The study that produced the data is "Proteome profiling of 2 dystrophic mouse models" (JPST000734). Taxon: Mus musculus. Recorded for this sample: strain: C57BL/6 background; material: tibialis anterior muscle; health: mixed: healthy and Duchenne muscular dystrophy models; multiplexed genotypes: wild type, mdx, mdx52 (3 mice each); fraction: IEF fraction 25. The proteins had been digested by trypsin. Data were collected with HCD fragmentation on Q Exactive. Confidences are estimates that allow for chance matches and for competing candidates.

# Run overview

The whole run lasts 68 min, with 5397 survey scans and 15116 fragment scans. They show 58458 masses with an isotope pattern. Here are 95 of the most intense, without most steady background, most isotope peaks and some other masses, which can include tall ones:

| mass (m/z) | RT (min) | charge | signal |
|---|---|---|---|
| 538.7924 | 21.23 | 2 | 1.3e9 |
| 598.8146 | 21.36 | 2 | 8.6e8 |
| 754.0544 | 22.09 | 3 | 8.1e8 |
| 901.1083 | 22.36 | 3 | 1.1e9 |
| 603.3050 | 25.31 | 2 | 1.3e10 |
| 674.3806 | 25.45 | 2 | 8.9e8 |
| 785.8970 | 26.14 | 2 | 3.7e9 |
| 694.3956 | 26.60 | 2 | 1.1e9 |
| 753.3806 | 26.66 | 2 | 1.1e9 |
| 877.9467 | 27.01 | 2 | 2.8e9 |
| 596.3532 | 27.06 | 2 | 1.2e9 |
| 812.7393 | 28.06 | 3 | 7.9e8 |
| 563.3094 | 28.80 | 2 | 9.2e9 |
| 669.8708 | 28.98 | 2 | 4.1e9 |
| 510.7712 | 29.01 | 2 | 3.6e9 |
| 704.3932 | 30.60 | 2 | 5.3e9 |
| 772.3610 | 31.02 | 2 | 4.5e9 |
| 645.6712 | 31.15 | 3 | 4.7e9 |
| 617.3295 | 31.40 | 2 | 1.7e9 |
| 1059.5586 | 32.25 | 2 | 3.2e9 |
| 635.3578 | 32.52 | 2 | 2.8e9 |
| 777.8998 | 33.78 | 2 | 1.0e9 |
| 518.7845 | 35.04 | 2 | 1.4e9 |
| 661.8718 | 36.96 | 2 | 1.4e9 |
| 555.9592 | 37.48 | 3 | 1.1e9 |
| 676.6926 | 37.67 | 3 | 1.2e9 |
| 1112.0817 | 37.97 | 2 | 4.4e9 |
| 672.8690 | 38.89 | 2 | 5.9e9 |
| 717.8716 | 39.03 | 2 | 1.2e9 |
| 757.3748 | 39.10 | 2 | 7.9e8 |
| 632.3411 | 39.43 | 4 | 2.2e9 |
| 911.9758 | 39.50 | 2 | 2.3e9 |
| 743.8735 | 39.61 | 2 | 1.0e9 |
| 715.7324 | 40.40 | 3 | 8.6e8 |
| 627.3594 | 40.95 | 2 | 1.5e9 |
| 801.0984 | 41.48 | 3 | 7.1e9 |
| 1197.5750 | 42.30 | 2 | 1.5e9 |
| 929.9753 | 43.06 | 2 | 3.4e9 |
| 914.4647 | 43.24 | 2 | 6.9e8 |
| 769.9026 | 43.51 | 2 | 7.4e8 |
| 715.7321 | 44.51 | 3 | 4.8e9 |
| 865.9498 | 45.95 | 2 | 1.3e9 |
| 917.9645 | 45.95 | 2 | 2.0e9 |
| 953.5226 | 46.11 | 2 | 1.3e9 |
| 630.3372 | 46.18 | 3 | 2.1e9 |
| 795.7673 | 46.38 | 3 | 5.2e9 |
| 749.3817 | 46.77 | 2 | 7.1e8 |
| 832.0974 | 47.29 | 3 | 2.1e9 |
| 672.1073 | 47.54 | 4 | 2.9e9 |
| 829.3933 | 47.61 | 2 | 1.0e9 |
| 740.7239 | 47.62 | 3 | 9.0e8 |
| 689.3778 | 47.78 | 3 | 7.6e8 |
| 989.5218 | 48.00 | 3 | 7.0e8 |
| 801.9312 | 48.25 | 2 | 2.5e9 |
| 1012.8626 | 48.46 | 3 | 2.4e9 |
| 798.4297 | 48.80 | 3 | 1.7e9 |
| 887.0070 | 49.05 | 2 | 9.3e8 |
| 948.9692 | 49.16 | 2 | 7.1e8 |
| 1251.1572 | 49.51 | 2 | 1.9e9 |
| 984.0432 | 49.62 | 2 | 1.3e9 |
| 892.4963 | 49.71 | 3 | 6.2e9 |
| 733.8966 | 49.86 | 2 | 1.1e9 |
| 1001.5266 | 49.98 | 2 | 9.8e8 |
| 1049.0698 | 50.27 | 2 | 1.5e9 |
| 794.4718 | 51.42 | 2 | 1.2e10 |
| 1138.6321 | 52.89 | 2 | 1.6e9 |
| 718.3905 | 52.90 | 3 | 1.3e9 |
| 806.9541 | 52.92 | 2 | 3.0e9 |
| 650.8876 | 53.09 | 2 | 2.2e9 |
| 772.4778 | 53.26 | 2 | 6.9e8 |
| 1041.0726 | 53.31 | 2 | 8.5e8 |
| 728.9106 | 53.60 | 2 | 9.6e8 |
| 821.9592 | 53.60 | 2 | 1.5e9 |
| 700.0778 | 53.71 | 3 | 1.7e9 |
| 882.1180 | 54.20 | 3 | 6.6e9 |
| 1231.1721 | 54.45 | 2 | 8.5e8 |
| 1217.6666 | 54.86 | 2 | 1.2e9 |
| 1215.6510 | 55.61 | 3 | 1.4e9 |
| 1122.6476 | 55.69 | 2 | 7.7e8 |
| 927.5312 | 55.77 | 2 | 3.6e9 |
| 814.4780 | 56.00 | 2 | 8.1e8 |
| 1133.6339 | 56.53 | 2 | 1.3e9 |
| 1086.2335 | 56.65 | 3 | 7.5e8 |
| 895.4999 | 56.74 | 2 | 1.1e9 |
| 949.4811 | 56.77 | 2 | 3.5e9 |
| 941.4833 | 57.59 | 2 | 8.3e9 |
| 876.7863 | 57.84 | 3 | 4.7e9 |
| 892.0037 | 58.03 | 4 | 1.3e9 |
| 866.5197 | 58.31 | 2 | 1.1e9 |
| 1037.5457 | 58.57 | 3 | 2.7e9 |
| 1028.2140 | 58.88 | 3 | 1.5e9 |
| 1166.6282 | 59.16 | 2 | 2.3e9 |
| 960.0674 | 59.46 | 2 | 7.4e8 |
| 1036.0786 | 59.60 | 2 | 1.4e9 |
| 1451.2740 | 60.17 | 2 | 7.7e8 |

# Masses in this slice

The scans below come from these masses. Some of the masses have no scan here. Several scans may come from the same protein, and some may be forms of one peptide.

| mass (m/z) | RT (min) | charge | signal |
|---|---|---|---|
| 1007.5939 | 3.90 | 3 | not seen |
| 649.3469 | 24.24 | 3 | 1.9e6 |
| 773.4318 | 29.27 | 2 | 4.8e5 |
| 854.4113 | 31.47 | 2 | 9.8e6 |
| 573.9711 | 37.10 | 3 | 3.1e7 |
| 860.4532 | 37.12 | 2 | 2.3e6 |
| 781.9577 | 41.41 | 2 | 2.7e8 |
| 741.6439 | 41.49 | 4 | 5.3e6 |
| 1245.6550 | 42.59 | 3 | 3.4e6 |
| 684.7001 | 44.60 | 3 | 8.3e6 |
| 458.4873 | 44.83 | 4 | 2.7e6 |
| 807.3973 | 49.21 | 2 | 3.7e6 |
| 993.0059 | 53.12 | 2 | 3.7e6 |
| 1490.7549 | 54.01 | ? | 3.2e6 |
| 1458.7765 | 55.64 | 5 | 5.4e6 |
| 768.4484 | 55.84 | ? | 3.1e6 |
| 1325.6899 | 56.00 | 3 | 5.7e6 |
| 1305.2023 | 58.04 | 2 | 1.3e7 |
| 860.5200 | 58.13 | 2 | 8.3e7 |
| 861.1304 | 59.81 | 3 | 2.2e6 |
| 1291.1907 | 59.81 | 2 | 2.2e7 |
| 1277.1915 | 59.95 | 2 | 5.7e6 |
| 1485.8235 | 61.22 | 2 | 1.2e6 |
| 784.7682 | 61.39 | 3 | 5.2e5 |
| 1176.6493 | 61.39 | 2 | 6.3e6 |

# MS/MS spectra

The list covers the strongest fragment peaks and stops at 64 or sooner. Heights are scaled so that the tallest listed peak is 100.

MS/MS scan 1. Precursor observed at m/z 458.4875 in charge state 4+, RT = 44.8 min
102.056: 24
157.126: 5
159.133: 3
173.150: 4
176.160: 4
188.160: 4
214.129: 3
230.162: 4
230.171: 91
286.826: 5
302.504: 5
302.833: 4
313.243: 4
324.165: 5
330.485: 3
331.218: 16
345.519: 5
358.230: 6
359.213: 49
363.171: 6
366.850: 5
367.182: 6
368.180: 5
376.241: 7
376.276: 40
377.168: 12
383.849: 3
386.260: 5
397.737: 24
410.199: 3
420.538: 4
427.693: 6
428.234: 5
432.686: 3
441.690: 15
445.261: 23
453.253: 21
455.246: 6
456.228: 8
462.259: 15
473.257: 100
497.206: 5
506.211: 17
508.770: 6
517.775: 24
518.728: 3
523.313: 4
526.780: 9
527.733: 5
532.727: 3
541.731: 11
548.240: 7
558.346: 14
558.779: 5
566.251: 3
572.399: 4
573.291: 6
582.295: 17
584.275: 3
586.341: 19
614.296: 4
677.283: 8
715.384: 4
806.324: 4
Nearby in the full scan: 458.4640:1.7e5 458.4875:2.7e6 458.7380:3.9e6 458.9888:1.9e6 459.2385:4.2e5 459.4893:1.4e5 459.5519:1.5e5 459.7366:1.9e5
Fragment matches:
m/z 376.28: y1
m/z 523.31: y2
m/z 558.78: y7²⁺
m/z 359.21: b1
m/z 473.26: b2
m/z 586.34: b3
m/z 715.38: b4
m/z 572.40: y3-CH4SO
m/z 526.78: y7-CH4SO²⁺
m/z 614.30: y8-H2O²⁺
m/z 455.25: b2-H2O
m/z 456.23: b2-NH3
m/z 331.22: a1
m/z 445.26: a2
m/z 558.35: a3
m/z 102.06: immonium E
m/z 230.17: cleaved tag
Candidates:
1. [TMT6plex]-ENLEEEAIIM[Oxidation]K[TMT6plex] with a calcium ion in place of two protons (+37.947 Da); the site is not settled (good, 90%)

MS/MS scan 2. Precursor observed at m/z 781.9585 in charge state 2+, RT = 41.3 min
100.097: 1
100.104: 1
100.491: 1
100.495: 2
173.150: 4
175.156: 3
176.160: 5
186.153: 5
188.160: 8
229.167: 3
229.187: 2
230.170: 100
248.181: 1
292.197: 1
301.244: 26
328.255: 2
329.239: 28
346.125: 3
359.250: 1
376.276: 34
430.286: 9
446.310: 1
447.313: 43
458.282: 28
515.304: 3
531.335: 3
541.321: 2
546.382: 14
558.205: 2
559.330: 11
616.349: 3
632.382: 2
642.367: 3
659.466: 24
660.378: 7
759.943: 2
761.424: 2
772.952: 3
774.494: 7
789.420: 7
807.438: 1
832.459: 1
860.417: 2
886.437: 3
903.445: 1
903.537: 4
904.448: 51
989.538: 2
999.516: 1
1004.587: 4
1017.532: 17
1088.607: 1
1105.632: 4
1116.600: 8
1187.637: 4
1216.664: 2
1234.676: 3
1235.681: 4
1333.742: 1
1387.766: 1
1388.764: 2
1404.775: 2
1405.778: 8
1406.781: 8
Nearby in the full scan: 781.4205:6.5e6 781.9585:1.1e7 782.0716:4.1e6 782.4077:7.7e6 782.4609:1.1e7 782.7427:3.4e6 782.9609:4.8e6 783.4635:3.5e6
Fragment matches:
m/z 376.28: y1
m/z 447.31: y2
m/z 546.38: y3
m/z 659.47: y4
m/z 774.49: y5
m/z 903.54: y6
m/z 1004.59: y7
m/z 1105.63: y8
m/z 1234.68: y9
m/z 329.24: b1
m/z 458.28: b2
m/z 559.33: b3
m/z 660.38: b4
m/z 789.42: b5
m/z 904.45: b6
m/z 1017.53: b7
m/z 1116.60: b8
m/z 1187.64: b9
m/z 359.25: y1-NH3
m/z 1088.61: y8-NH3
m/z 1216.66: y9-H2O
m/z 541.32: b3-H2O
m/z 642.37: b4-H2O
m/z 886.44: b6-H2O
m/z 999.52: b7-H2O
m/z 301.24: a1
m/z 430.29: a2
m/z 531.34: a3
m/z 632.38: a4
m/z 761.42: a5
m/z 989.54: a7
m/z 772.95: prec-H2O²⁺
m/z 346.13: TED internal
m/z 230.17: cleaved tag
m/z 1235.68: y9 isotope
Candidates:
1. [TMT6plex]-VETTEDLVAK[TMT6plex] (firm, 99%)

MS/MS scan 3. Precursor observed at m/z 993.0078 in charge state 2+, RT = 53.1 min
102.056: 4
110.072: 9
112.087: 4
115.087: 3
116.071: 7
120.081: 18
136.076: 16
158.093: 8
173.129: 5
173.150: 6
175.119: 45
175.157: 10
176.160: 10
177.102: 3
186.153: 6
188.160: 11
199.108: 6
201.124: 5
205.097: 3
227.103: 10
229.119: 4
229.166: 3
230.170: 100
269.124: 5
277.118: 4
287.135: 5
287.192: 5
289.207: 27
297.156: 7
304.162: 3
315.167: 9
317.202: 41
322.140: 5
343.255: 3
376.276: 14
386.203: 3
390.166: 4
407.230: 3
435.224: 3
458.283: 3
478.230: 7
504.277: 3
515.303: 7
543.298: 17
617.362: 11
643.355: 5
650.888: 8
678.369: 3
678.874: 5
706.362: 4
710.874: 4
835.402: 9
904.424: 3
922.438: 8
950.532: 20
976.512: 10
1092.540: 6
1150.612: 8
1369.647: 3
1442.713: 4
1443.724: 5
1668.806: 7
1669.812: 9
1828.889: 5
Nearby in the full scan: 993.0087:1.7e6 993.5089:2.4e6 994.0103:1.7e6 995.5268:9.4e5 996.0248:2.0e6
Fragment matches:
m/z 175.12: y1
m/z 304.16: y2
m/z 504.28: y4
m/z 617.36: y5
m/z 1150.61: y10
m/z 1442.71: y12
m/z 1668.81: y14
m/z 317.20: b1
m/z 543.30: b3
m/z 706.36: b4
m/z 835.40: b5
m/z 922.44: b6
m/z 1092.54: b8
m/z 158.09: y1-NH3
m/z 287.14: y2-NH3
m/z 386.20: y3-NH3
m/z 904.42: b6-H2O
m/z 289.21: a1
m/z 515.30: a3
m/z 678.37: a4
m/z 173.13: SL-CO internal
m/z 177.10: GF-CO internal
m/z 199.11: PE-CO internal
m/z 201.12: SL internal
m/z 205.10: GF internal
m/z 227.10: PE internal
m/z 229.12: VE internal
m/z 277.12: FE internal
m/z 390.17: PEY internal
m/z 102.06: immonium E
m/z 112.09: immonium R-NH3
m/z 120.08: immonium F
m/z 136.08: immonium Y
m/z 230.17: cleaved tag
m/z 1443.72: y12 isotope
m/z 1669.81: y14 isotope
Candidates:
1. [TMT6plex]-SPEYESLGFELTVER (firm, 99%)

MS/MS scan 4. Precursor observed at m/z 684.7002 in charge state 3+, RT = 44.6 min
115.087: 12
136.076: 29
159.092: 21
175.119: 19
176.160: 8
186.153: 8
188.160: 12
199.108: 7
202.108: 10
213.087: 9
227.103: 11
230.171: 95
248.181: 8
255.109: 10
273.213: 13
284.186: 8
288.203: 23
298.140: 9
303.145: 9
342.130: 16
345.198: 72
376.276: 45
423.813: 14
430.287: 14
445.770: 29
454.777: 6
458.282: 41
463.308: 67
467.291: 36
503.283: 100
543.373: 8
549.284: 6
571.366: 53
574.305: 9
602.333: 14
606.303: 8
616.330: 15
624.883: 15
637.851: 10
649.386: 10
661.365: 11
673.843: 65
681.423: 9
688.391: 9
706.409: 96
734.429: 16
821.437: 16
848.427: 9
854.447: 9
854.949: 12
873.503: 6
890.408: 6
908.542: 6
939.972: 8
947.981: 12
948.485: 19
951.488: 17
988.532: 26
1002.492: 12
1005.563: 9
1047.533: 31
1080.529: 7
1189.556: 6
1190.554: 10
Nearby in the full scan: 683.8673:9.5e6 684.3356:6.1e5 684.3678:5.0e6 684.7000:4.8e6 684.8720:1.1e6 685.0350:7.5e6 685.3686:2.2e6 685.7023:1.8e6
Fragment matches:
m/z 376.28: y1
m/z 463.31: y2
m/z 649.39: y3
m/z 706.41: y4
m/z 821.44: y5
m/z 1047.53: y7
m/z 854.45: y12²⁺
m/z 345.20: b1
m/z 458.28: b2
m/z 571.37: b3
m/z 734.43: b4
m/z 445.77: b5²⁺
m/z 1005.56: b6
m/z 503.28: b6²⁺
m/z 616.33: b8²⁺
m/z 673.84: b9²⁺
m/z 873.50: b5-NH3
m/z 988.53: b6-NH3
m/z 430.29: a2
m/z 543.37: a3
m/z 199.11: PE-CO internal
m/z 213.09: DP internal
m/z 227.10: PE internal
m/z 342.13: DPE internal
m/z 136.08: immonium Y
m/z 159.09: immonium W
m/z 230.17: cleaved tag
m/z 854.95: y12²⁺ isotope
Candidates:
1. [TMT6plex]-DILYRDPEN[Deamidated]GWSK[TMT6plex] (firm, 99%)

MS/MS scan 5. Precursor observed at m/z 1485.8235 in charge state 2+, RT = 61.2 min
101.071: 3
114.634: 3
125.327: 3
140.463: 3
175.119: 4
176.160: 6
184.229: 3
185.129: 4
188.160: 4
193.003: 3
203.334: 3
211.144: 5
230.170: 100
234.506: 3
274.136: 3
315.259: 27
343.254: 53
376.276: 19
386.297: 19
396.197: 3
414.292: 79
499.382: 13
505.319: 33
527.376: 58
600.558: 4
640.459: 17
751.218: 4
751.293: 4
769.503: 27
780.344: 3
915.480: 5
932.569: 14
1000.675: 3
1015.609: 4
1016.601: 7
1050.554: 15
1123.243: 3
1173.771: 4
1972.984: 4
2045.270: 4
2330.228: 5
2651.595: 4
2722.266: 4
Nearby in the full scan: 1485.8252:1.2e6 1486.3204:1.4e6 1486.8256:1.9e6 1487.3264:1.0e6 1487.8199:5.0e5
Fragment matches:
m/z 376.28: y1
m/z 505.32: y2
m/z 343.25: b1
m/z 414.29: b2
m/z 527.38: b3
m/z 640.46: b4
m/z 769.50: b5
m/z 932.57: b6
m/z 1015.61: b7-CH4SO
m/z 315.26: a1
m/z 386.30: a2
m/z 499.38: a3
m/z 185.13: AI internal
m/z 211.14: PL internal
m/z 101.07: immonium Q
m/z 230.17: cleaved tag
Candidates:
1. [TMT6plex]-LAIIEYM[Oxidation]PLLAGQLGVEFFDEK[TMT6plex] (good, 90%)

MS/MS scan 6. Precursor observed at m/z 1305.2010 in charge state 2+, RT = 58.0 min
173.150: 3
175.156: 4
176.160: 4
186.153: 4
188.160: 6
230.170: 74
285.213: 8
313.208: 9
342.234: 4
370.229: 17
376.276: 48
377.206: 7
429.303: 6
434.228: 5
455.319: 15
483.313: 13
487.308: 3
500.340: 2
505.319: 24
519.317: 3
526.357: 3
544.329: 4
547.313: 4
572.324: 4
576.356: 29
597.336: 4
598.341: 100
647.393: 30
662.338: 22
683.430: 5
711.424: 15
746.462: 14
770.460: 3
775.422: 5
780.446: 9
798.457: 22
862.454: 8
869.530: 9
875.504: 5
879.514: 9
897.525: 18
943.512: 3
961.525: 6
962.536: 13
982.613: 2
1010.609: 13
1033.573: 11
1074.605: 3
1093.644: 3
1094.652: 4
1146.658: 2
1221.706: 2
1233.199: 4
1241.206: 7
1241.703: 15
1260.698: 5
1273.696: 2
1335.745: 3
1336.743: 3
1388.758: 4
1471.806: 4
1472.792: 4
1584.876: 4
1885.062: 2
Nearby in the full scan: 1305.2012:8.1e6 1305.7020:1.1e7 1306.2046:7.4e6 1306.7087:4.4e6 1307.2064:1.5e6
Fragment matches:
m/z 376.28: y1
m/z 505.32: y2
m/z 576.36: y3
m/z 647.39: y4
m/z 746.46: y5
m/z 875.50: y6
m/z 962.54: y7
m/z 1033.57: y8
m/z 1146.66: y9
m/z 1260.70: y10
m/z 1388.76: y12
m/z 377.21: b1
m/z 434.23: b2
m/z 547.31: b3
m/z 662.34: b4
m/z 775.42: b5
m/z 862.45: b6
m/z 961.53: b7
m/z 1074.61: b8
m/z 487.31: y2-H2O
m/z 1471.81: y13-CH4SO
m/z 1584.88: y14-CH4SO
m/z 370.23: b2-CH4SO
m/z 483.31: b3-CH4SO
m/z 598.34: b4-CH4SO
m/z 711.42: b5-CH4SO
m/z 798.46: b6-CH4SO
m/z 897.53: b7-CH4SO
m/z 943.51: b7-H2O
m/z 1010.61: b8-CH4SO
m/z 519.32: a3
m/z 230.17: cleaved tag
Candidates:
1. [TMT6plex]-M[Oxidation]GIDISVLM[Oxidation]GANIASEVAAEK[TMT6plex] (firm, 99%)

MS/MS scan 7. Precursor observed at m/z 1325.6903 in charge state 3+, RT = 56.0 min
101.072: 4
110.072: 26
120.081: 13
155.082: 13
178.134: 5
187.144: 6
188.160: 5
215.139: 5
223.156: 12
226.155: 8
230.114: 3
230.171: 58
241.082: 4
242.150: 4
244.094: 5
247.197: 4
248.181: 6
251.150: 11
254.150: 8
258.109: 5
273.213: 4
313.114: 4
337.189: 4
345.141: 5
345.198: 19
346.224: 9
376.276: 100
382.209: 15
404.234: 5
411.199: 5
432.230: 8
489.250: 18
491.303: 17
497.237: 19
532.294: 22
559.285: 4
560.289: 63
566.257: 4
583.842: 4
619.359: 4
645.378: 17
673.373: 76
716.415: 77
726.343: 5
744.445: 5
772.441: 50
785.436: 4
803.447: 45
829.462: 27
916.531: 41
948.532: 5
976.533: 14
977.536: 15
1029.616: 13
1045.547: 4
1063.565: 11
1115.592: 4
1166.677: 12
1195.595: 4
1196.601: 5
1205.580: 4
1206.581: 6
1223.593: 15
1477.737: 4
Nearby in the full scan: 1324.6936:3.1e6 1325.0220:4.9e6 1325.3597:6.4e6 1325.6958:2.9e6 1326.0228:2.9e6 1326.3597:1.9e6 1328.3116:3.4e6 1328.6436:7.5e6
Fragment matches:
m/z 376.28: y1
m/z 491.30: y2
m/z 619.36: y3
m/z 716.42: y4
m/z 803.45: y5
m/z 916.53: y6
m/z 1029.62: y7
m/z 1166.68: y8
m/z 583.84: y8²⁺
m/z 345.20: b1
m/z 432.23: b2
m/z 489.25: b3
m/z 560.29: b4
m/z 673.37: b5
m/z 772.44: b6
m/z 829.46: b7
m/z 976.53: b8
m/z 1063.57: b9
m/z 1223.59: b10
m/z 785.44: y5-H2O
m/z 1045.55: b9-H2O
m/z 1205.58: b10-H2O
m/z 404.23: a2
m/z 532.29: a4
m/z 645.38: a5
m/z 744.45: a6
m/z 948.53: a8
m/z 1195.60: a10
m/z 155.08: PG internal
m/z 187.14: LT-CO internal
m/z 215.14: LT internal
m/z 223.16: HI-CO internal
m/z 230.11: SAA internal
m/z 242.15: IQ internal
m/z 244.09: QD internal
m/z 251.15: HI internal
m/z 254.15: PGV internal
m/z 258.11: QE internal
m/z 345.14: QES internal
m/z 382.21: PGVQ internal
m/z 411.20: SSVH internal
m/z 497.24: PGVQD internal
m/z 101.07: immonium Q
m/z 110.07: immonium H
m/z 120.08: immonium F
m/z 230.17: cleaved tag
m/z 977.54: b8 isotope
m/z 1196.60: a10 isotope
m/z 1206.58: b10-H2O isotope
Candidates:
1. [TMT6plex]-DSGALVGFSC[Carbamidomethyl]PGVQDSAALTIQESSVHILSPQDK[TMT6plex] picked at isotope +3 (firm, 98%)

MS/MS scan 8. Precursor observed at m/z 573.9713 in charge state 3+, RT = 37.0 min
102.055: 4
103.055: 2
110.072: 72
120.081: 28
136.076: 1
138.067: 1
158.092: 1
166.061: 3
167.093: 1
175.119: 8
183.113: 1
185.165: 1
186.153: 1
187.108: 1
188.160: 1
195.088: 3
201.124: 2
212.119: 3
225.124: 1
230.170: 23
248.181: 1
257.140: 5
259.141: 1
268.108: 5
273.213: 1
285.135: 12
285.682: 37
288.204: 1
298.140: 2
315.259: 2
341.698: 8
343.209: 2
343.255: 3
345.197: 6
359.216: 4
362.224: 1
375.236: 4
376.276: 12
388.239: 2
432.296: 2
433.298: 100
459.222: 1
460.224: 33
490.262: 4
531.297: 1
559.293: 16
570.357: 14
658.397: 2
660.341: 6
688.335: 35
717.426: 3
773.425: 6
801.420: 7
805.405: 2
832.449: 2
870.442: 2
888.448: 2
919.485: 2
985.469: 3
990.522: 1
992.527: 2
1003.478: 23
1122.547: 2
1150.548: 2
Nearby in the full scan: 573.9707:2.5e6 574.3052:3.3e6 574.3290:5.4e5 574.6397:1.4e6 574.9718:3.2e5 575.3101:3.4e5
Fragment matches:
m/z 376.28: y1
m/z 433.30: y2
m/z 570.36: y3
m/z 285.68: y3²⁺
m/z 717.43: y4
m/z 359.22: y4²⁺
m/z 832.45: y5
m/z 919.49: y6
m/z 345.20: b1
m/z 460.22: b2
m/z 559.29: b3
m/z 688.34: b4
m/z 801.42: b5
m/z 888.45: b6
m/z 1003.48: b7
m/z 1150.55: b8
m/z 870.44: b6-H2O
m/z 985.47: b7-H2O
m/z 531.30: a3
m/z 660.34: a4
m/z 1122.55: a8
m/z 167.09: HG-CO internal
m/z 183.11: LS-H2O internal
m/z 195.09: HG internal
m/z 201.12: LS internal
m/z 257.14: FH-CO internal
m/z 285.14: FH internal
m/z 102.06: immonium E
m/z 110.07: immonium H
m/z 120.08: immonium F
m/z 230.17: cleaved tag
Candidates:
1. [TMT6plex]-DDVELSDFHGK[TMT6plex] (firm, 99%)
Looks chimeric with: [TMT6plex]-ITVDDVTR (2+), giving y1 175.12, y3 375.24, y4 490.26, b4 658.40, b5 773.43, y7 805.41

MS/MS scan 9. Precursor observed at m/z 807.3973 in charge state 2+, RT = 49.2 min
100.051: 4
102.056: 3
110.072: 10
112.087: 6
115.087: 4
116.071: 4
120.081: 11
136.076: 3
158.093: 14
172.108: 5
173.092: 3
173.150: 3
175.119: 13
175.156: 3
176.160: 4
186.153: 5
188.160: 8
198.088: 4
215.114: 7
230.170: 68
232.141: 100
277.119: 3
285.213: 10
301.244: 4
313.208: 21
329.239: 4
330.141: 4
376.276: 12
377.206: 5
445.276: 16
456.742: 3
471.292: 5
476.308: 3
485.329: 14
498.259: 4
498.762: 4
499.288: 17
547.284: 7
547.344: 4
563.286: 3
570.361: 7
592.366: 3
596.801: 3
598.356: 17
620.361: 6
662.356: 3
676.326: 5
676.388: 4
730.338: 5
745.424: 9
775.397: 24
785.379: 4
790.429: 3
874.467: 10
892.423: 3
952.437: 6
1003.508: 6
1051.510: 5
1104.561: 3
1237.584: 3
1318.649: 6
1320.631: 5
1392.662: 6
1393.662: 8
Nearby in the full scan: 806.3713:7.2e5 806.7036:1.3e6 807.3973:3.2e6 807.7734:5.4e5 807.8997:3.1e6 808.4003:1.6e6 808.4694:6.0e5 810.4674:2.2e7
Fragment matches:
m/z 175.12: y1
m/z 232.14: y2
m/z 547.28: y5
m/z 676.33: y6
m/z 952.44: y8
m/z 1051.51: y9
m/z 1237.58: y10
m/z 377.21: b1
m/z 563.29: b2
m/z 662.36: b3
m/z 158.09: y1-NH3
m/z 215.11: y2-NH3
m/z 330.14: y3-NH3
m/z 499.29: b2-CH4SO
m/z 598.36: b3-CH4SO
m/z 745.42: b4-CH4SO
m/z 874.47: b5-CH4SO
m/z 1003.51: b6-CH4SO
m/z 1104.56: b7-CH4SO
m/z 1318.65: b9-CH4SO
m/z 775.40: prec-CH4SO²⁺
m/z 102.06: immonium E
m/z 112.09: immonium R-NH3
m/z 120.08: immonium F
m/z 230.17: cleaved tag
Candidates:
1. [TMT6plex]-M[Oxidation]WVFEETVN[Deamidated]GR (firm, 99%)

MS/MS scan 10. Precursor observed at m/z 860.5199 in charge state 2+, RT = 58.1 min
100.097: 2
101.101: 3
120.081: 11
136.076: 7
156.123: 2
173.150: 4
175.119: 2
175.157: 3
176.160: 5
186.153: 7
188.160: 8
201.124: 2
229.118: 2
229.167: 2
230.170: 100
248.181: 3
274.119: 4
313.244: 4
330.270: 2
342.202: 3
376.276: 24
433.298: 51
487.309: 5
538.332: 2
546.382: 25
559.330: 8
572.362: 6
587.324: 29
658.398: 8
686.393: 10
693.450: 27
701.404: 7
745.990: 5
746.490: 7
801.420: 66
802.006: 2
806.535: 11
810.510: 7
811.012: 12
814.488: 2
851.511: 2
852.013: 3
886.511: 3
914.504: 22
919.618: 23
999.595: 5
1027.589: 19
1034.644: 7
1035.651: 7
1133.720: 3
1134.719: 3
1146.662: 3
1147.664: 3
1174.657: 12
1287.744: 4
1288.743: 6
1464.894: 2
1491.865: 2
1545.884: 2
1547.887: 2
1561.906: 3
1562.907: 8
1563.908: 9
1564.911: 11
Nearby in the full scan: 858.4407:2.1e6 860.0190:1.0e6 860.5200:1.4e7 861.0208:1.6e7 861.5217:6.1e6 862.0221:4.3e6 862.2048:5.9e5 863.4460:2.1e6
Fragment matches:
m/z 376.28: y1
m/z 433.30: y2
m/z 546.38: y3
m/z 693.45: y4
m/z 806.54: y5
m/z 919.62: y6
m/z 1034.64: y7
m/z 1133.72: y8
m/z 587.32: b2
m/z 686.39: b3
m/z 801.42: b4
m/z 914.50: b5
m/z 1027.59: b6
m/z 1174.66: b7
m/z 1287.74: b8
m/z 559.33: a2
m/z 658.40: a3
m/z 886.51: a5
m/z 999.60: a6
m/z 1146.66: a7
m/z 851.51: prec-H2O²⁺
m/z 852.01: prec-NH3²⁺
m/z 201.12: DL-CO internal
m/z 229.12: DL internal
m/z 342.20: DLL internal
m/z 120.08: immonium F
m/z 230.17: cleaved tag
m/z 1035.65: y7 isotope
m/z 1134.72: y8 isotope
m/z 1147.66: a7 isotope
m/z 1288.74: b8 isotope
Candidates:
1. [TMT6plex]-EK[Succinyl]VDLLFLGK[TMT6plex] (good, 90%)

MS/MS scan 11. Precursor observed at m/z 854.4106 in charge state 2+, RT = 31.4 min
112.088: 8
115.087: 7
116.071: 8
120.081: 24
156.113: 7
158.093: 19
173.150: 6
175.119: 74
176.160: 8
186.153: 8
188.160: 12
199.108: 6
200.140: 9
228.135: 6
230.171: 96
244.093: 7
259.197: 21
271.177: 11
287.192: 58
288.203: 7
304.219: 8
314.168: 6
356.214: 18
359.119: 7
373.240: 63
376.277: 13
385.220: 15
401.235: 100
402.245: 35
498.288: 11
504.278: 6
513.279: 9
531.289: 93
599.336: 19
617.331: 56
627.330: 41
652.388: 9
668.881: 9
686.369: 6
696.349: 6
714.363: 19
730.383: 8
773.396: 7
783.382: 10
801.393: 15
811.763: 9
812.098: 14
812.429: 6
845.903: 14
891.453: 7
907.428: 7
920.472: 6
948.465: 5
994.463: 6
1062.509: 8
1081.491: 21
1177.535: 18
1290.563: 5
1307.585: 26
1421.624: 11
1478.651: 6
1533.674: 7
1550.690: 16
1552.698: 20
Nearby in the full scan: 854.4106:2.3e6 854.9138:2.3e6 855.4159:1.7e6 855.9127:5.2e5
Fragment matches:
m/z 175.12: y1
m/z 288.20: y2
m/z 402.25: y3
m/z 531.29: y4
m/z 907.43: y7
m/z 994.46: y8
m/z 1081.49: y9
m/z 1307.59: y11
m/z 1421.62: y12
m/z 287.19: b1
m/z 401.24: b2
m/z 498.29: b3
m/z 627.33: b4
m/z 714.36: b5
m/z 801.39: b6
m/z 948.47: b7
m/z 1062.51: b8
m/z 1177.54: b9
m/z 158.09: y1-NH3
m/z 271.18: y2-NH3
m/z 385.22: y3-NH3
m/z 513.28: y4-H2O
m/z 1290.56: y11-NH3
m/z 696.35: b5-H2O
m/z 783.38: b6-H2O
m/z 259.20: a1
m/z 373.24: a2
m/z 599.34: a4
m/z 686.37: a5
m/z 773.40: a6
m/z 920.47: a7
m/z 845.90: prec-NH3²⁺
m/z 200.14: NL-CO internal
m/z 228.14: NL internal
m/z 244.09: EN internal
m/z 359.12: NDE internal
m/z 112.09: immonium R-NH3
m/z 120.08: immonium F
m/z 230.17: cleaved tag
Candidates:
1. [TMT6plex]-GNPESSFNDENLR (firm, 99%)

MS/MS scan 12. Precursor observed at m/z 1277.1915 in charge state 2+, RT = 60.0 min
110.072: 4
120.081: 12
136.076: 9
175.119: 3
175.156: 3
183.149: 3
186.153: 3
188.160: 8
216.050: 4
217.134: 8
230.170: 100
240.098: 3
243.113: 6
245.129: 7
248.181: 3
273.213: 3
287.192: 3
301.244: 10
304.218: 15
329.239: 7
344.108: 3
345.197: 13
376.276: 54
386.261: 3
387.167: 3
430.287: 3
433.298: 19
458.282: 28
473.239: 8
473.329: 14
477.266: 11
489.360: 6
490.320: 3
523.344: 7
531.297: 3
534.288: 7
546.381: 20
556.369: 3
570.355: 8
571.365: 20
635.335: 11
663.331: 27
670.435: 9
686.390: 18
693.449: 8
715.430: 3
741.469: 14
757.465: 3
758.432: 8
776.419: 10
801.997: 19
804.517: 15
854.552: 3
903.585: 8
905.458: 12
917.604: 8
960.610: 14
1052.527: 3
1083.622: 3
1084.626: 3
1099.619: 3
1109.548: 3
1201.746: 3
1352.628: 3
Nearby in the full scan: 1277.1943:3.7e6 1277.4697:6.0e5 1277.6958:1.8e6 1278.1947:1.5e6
Fragment matches:
m/z 376.28: y1
m/z 489.36: y2
m/z 546.38: y3
m/z 693.45: y4
m/z 903.59: y6
m/z 960.61: y7
m/z 1201.75: y9
m/z 287.19: b1
m/z 477.27: b2
m/z 534.29: b3
m/z 663.33: b4
m/z 776.42: b5
m/z 905.46: b6
m/z 1052.53: b7
m/z 1109.55: b8
m/z 1352.63: b11
m/z 635.34: a4
m/z 120.08: immonium F
m/z 230.17: cleaved tag
Candidates:
1. [TMT6plex]-GW[Trp->Kynurenin]GELEFGAGDLQGPLFGLK[TMT6plex] (good, 90%)

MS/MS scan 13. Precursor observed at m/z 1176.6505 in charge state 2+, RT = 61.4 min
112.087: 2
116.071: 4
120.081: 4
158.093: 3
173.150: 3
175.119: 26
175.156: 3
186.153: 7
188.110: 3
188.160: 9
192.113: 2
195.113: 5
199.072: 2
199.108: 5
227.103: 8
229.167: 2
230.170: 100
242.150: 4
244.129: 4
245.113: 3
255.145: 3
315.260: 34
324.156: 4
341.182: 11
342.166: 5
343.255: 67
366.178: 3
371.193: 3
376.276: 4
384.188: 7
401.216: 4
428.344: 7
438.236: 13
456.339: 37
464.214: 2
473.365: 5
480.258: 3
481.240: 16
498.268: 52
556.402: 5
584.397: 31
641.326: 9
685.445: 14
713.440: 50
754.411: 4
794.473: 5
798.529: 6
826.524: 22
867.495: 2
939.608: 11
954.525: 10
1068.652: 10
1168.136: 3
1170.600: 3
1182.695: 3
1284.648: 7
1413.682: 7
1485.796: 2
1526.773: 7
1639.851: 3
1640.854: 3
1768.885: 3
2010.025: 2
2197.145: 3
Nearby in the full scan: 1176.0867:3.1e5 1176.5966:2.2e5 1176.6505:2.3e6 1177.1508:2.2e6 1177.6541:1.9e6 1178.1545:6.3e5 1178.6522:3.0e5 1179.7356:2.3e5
Fragment matches:
m/z 175.12: y1
m/z 401.22: y3
m/z 498.27: y4
m/z 641.33: y5
m/z 754.41: y6
m/z 867.50: y7
m/z 954.53: y8
m/z 1170.60: y10
m/z 1284.65: y11
m/z 1413.68: y12
m/z 1526.77: y13
m/z 1639.85: y14
m/z 1768.89: y15
m/z 2010.03: y17
m/z 343.26: b1
m/z 456.34: b2
m/z 584.40: b3
m/z 713.44: b4
m/z 826.52: b5
m/z 939.61: b6
m/z 1068.65: b7
m/z 1182.70: b8
m/z 1485.80: b11
m/z 158.09: y1-NH3
m/z 384.19: y3-NH3
m/z 480.26: y4-H2O
m/z 481.24: y4-NH3
m/z 315.26: a1
m/z 428.34: a2
m/z 556.40: a3
m/z 685.45: a4
m/z 798.53: a5
m/z 1168.14: prec-NH3²⁺
m/z 195.11: PP internal
m/z 199.11: PE-CO internal
m/z 227.10: PE internal
m/z 242.15: LQ internal
m/z 324.16: PPE internal
m/z 371.19: LQE internal
m/z 112.09: immonium R-NH3
m/z 230.17: cleaved tag
m/z 1640.85: y14 isotope
Candidates:
1. [TMT6plex]-LLQEILENSESLLE[Methyl]PPER (good, 90%)

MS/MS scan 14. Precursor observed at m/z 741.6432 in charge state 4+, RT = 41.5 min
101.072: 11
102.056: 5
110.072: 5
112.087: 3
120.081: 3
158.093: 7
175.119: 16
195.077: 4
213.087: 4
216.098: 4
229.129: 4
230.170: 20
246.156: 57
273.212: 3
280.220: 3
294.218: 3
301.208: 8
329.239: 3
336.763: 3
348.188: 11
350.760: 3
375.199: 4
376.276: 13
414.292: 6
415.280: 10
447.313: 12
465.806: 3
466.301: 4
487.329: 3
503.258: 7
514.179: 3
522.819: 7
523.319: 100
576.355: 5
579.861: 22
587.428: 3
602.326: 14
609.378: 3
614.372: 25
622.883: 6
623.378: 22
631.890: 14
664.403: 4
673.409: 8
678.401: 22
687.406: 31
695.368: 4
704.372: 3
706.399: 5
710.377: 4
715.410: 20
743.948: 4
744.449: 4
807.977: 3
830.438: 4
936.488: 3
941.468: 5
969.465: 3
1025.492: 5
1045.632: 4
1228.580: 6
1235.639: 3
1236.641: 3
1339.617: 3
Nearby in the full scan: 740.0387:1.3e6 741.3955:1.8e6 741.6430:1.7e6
Fragment matches: -
Candidates: unidentified

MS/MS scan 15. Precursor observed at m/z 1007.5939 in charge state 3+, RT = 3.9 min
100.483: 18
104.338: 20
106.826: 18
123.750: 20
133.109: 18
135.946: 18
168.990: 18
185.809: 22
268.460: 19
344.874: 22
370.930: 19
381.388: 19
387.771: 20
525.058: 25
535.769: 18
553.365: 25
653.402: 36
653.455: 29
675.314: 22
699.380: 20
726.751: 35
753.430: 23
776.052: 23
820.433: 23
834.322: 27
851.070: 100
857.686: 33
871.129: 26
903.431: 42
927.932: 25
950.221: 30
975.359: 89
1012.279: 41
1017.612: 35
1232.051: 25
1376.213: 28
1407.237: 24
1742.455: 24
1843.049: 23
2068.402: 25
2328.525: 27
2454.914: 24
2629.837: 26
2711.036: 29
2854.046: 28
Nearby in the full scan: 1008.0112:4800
Fragment matches: -
Candidates: unknown

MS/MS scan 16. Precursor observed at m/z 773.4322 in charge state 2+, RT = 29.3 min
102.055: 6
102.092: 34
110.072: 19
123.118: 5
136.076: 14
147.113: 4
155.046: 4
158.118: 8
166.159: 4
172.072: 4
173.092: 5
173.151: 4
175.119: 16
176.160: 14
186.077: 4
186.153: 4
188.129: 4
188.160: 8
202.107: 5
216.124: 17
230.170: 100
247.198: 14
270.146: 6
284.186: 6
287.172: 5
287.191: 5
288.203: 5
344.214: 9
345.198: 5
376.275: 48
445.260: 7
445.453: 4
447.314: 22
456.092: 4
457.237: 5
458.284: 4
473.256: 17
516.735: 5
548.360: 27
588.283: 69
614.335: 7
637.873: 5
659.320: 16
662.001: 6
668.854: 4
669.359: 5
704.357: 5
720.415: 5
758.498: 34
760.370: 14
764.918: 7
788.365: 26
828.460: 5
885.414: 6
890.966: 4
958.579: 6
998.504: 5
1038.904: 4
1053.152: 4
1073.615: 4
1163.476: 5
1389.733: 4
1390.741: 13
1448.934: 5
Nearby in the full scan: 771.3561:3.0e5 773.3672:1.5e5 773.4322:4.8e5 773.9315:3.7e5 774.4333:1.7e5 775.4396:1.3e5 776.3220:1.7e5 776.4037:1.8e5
Fragment matches:
m/z 376.28: y1
m/z 447.31: y2
m/z 548.36: y3
m/z 758.50: y5
m/z 958.58: y7
m/z 1073.62: y8
m/z 344.21: b1
m/z 473.26: b2
m/z 588.28: b3
m/z 659.32: b4
m/z 788.37: b5
m/z 885.41: b6
m/z 998.50: b7
m/z 445.26: a2
m/z 760.37: a5
m/z 764.92: prec-NH3²⁺
m/z 173.09: TA internal
m/z 102.06: immonium E
m/z 230.17: cleaved tag
Candidates:
1. [TMT6plex]-NEDAEPITAK[TMT6plex] (firm, 99%)

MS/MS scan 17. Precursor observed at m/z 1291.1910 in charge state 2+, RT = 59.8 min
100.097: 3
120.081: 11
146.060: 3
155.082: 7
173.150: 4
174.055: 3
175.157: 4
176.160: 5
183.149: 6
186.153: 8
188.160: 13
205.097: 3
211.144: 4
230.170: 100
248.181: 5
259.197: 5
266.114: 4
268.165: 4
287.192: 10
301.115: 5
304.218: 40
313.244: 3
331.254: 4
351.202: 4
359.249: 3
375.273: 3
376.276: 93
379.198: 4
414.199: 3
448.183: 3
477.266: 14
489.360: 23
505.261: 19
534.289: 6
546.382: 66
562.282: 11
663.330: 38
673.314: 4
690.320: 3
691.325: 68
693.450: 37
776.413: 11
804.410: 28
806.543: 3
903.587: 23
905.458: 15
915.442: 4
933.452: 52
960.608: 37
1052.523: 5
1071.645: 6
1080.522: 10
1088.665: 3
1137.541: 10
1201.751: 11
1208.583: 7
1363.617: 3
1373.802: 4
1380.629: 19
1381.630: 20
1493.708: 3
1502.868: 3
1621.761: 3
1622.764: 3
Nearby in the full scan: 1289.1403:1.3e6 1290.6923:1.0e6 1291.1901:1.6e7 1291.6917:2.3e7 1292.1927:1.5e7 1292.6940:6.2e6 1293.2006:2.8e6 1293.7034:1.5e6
Compared with scan 12, the neutral mass is about 28.00 Da heavier. Recurring here: that scan's b1, y1, y2, y3, y4, y6, y7 and y9. Moved by the same mass: scan 12's b2 to 505.26, b3 to 562.28, b4 to 691.33, b5 to 804.41, b6 to 933.45.
Fragment matches:
m/z 376.28: y1
m/z 489.36: y2
m/z 546.38: y3
m/z 693.45: y4
m/z 903.59: y6
m/z 960.61: y7
m/z 1088.67: y8
m/z 1201.75: y9
m/z 1373.80: y11
m/z 287.19: b1
m/z 505.26: b2
m/z 562.28: b3
m/z 691.33: b4
m/z 804.41: b5
m/z 933.45: b6
m/z 1080.52: b7
m/z 1137.54: b8
m/z 1208.58: b9
m/z 1380.63: b11
m/z 1493.71: b12
m/z 1621.76: b13
m/z 359.25: y1-NH3
m/z 1071.65: y8-NH3
m/z 673.31: b4-H2O
m/z 915.44: b6-H2O
m/z 259.20: a1
m/z 477.27: a2
m/z 534.29: a3
m/z 663.33: a4
m/z 776.41: a5
m/z 905.46: a6
m/z 1052.52: a7
m/z 155.08: GP internal
m/z 183.15: PL-CO internal
m/z 205.10: FG internal
m/z 211.14: PL internal
m/z 268.17: GPL internal
m/z 301.12: GAGD internal
m/z 414.20: GDLQ internal
m/z 120.08: immonium F
m/z 230.17: cleaved tag
m/z 1381.63: b11 isotope
m/z 1622.76: b13 isotope
Candidates:
1. [TMT6plex]-GW[Dioxidation]GELEFGAGDLQGPLFGLK[TMT6plex] (good, 90%)

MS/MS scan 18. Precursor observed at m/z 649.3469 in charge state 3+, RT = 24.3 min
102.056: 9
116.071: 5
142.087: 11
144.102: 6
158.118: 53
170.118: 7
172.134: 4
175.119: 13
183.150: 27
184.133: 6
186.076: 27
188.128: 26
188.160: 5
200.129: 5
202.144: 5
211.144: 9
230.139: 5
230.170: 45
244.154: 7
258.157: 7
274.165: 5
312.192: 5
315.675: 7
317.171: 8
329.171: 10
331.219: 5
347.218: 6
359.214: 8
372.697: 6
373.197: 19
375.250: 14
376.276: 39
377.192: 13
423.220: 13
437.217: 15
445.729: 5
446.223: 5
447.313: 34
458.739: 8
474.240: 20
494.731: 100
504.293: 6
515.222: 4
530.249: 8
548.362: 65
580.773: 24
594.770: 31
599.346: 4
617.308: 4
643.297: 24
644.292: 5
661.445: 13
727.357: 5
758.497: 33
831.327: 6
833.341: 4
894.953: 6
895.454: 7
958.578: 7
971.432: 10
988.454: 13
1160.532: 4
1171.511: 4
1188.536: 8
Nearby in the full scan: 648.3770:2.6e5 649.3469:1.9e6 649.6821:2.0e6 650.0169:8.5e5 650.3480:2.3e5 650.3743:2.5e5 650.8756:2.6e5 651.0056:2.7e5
Compared with scan 16, this peptide measures about 400.17 Da heavier. Recurring here: scan 16's y1, y2, y3, y5 and y7. Shifted by that mass: that scan's b3 to 988.45 (b6 here), b5 to 1188.54 (b8 here).
Fragment matches:
m/z 376.28: y1
m/z 447.31: y2
m/z 548.36: y3
m/z 661.45: y4
m/z 758.50: y5
m/z 958.58: y7
m/z 359.21: b1
m/z 474.24: b2
m/z 315.68: b3²⁺
m/z 372.70: b4²⁺
m/z 437.22: b5²⁺
m/z 988.45: b6
m/z 494.73: b6²⁺
m/z 530.25: b7²⁺
m/z 1188.54: b8
m/z 594.77: b8²⁺
m/z 643.30: b9²⁺
m/z 727.36: b4-NH3
m/z 971.43: b6-NH3
m/z 1171.51: b8-NH3
m/z 1160.53: a8
m/z 183.15: PI-CO internal
m/z 211.14: PI internal
m/z 312.19: PIT internal
m/z 515.22: DRNE internal
m/z 102.06: immonium E
m/z 230.17: cleaved tag
Candidates:
1. [TMT6plex]-EDRNEDAEPITAK[TMT6plex] (firm, 99%)

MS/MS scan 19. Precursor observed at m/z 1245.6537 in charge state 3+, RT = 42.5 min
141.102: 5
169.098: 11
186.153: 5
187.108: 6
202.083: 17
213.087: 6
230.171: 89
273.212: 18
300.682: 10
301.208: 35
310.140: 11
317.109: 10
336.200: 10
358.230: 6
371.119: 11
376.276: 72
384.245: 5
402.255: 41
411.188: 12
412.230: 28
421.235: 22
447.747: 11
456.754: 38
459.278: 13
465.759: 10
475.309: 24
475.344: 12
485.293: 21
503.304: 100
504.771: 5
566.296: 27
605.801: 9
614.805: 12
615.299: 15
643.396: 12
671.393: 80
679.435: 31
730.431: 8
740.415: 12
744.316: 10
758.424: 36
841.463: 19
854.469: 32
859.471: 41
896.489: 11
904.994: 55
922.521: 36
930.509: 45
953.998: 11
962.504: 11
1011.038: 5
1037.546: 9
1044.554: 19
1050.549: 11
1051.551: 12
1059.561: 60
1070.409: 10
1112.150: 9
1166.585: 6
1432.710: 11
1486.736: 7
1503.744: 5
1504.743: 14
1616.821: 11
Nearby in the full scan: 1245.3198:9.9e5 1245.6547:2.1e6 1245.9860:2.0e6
Fragment matches:
m/z 376.28: y1
m/z 475.34: y2
m/z 679.44: y4
m/z 922.52: y6
m/z 1037.55: y7
m/z 1166.59: y8
m/z 854.47: y11²⁺
m/z 904.99: y12²⁺
m/z 962.50: y13²⁺
m/z 1011.04: y14²⁺
m/z 1059.56: y15²⁺
m/z 301.21: b1
m/z 402.26: b2
m/z 503.30: b3
m/z 671.39: b5
m/z 758.42: b6
m/z 859.47: b7
m/z 930.51: b8
m/z 1044.55: b9
m/z 1432.71: b13
m/z 1503.74: b14
m/z 1616.82: b15
m/z 954.00: y13-NH3²⁺
m/z 1050.55: y15-H2O²⁺
m/z 384.25: b2-H2O
m/z 485.29: b3-H2O
m/z 740.42: b6-H2O
m/z 841.46: b7-H2O
m/z 273.21: a1
m/z 475.31: a3
m/z 643.40: a5
m/z 730.43: a6
m/z 141.10: PA-CO internal
m/z 169.10: PA internal
m/z 187.11: VS internal
m/z 202.08: NS internal
m/z 213.09: PD internal
m/z 310.14: PPD internal
m/z 317.11: NSD internal
m/z 411.19: PPDT internal
m/z 230.17: cleaved tag
m/z 1504.74: b14 isotope
Candidates:
1. [TMT6plex]-ATTPASTANSDVSAIPPDTPSK[TMT6plex]EDNEGFVK[TMT6plex] picked at isotope +1 (firm, 99%)

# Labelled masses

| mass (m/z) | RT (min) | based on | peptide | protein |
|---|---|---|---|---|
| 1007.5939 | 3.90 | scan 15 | unknown | - |
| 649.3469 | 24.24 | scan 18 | [TMT6plex]-EDRNEDAEPITAK[TMT6plex] | Enah |
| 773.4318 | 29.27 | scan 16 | [TMT6plex]-NEDAEPITAK[TMT6plex] | Enah |
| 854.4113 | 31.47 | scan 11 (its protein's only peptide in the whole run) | [TMT6plex]-GNPESSFNDENLR | Cyp2d11 (rests on one peptide) |
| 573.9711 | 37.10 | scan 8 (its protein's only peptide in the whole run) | [TMT6plex]-DDVELSDFHGK[TMT6plex] | Pdpr (rests on one peptide) |
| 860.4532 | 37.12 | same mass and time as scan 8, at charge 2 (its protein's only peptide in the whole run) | [TMT6plex]-DDVELSDFHGK[TMT6plex] | Pdpr (rests on one peptide) |
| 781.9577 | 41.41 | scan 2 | [TMT6plex]-VETTEDLVAK[TMT6plex] | Etfb |
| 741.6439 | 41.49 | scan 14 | unknown | - |
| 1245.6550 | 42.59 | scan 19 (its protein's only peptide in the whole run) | [TMT6plex]-ATTPASTANSDVSAIPPDTPSK[TMT6plex]EDNEGFVK[TMT6plex] picked at isotope +1 | Spag9 (rests on one peptide) |
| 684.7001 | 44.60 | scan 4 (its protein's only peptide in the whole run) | [TMT6plex]-DILYRDPEN[Deamidated]GWSK[TMT6plex] | Klhl31 (rests on one peptide) |
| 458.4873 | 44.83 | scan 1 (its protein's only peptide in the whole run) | [TMT6plex]-ENLEEEAIIM[Oxidation]K[TMT6plex] with a calcium ion in place of two protons (+37.947 Da) (unlocalised) | Ndufa13 (rests on one peptide) |
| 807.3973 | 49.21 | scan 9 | [TMT6plex]-M[Oxidation]WVFEETVN[Deamidated]GR | Gpd1l |
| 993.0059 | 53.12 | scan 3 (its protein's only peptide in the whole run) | [TMT6plex]-SPEYESLGFELTVER | Nt5c2 (rests on one peptide) |
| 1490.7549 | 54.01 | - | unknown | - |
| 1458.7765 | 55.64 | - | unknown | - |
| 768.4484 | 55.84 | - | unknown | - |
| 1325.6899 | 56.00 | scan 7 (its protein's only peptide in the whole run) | [TMT6plex]-DSGALVGFSC[Carbamidomethyl]PGVQDSAALTIQESSVHILSPQDK[TMT6plex] picked at isotope +3 | Obsl1 (rests on one peptide) |
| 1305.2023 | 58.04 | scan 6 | [TMT6plex]-M[Oxidation]GIDISVLM[Oxidation]GANIASEVAAEK[TMT6plex] | Gpd1l |
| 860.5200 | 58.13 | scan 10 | [TMT6plex]-EK[Succinyl]VDLLFLGK[TMT6plex] | Etfb |
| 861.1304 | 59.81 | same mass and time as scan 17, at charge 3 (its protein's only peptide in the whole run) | [TMT6plex]-GW[Dioxidation]GELEFGAGDLQGPLFGLK[TMT6plex] | Dnajc11 (rests on one peptide) |
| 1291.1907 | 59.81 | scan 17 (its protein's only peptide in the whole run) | [TMT6plex]-GW[Dioxidation]GELEFGAGDLQGPLFGLK[TMT6plex] | Dnajc11 (rests on one peptide) |
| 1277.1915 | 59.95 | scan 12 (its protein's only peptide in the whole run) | [TMT6plex]-GW[Trp->Kynurenin]GELEFGAGDLQGPLFGLK[TMT6plex] | Dnajc11 (rests on one peptide) |
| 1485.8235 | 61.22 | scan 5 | [TMT6plex]-LAIIEYM[Oxidation]PLLAGQLGVEFFDEK[TMT6plex] | Ppp2r1a (or a close relative) |
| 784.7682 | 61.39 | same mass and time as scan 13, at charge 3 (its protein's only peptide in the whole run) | [TMT6plex]-LLQEILENSESLLE[Methyl]PPER | Jph2 (rests on one peptide) |
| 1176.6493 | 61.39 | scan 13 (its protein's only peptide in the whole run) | [TMT6plex]-LLQEILENSESLLE[Methyl]PPER | Jph2 (rests on one peptide) |

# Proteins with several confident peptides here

- Scans 2 and 10: 2 peptides of Electron transfer flavoprotein subunit beta (Etfb, Q9DCW4). These scans cover residues 115-124 and 239-248 of its 255 residues.
- Scans 6 and 9: 2 peptides of Glycerol-3-phosphate dehydrogenase 1-like protein (Gpd1l, Q3ULJ0). These scans cover residues 40-50 and 142-162 of its 351 residues.
- Scans 16 and 18: 2 peptides of Protein enabled homolog (Enah, Q03173). These scans cover residues 703-715 of its 802 residues.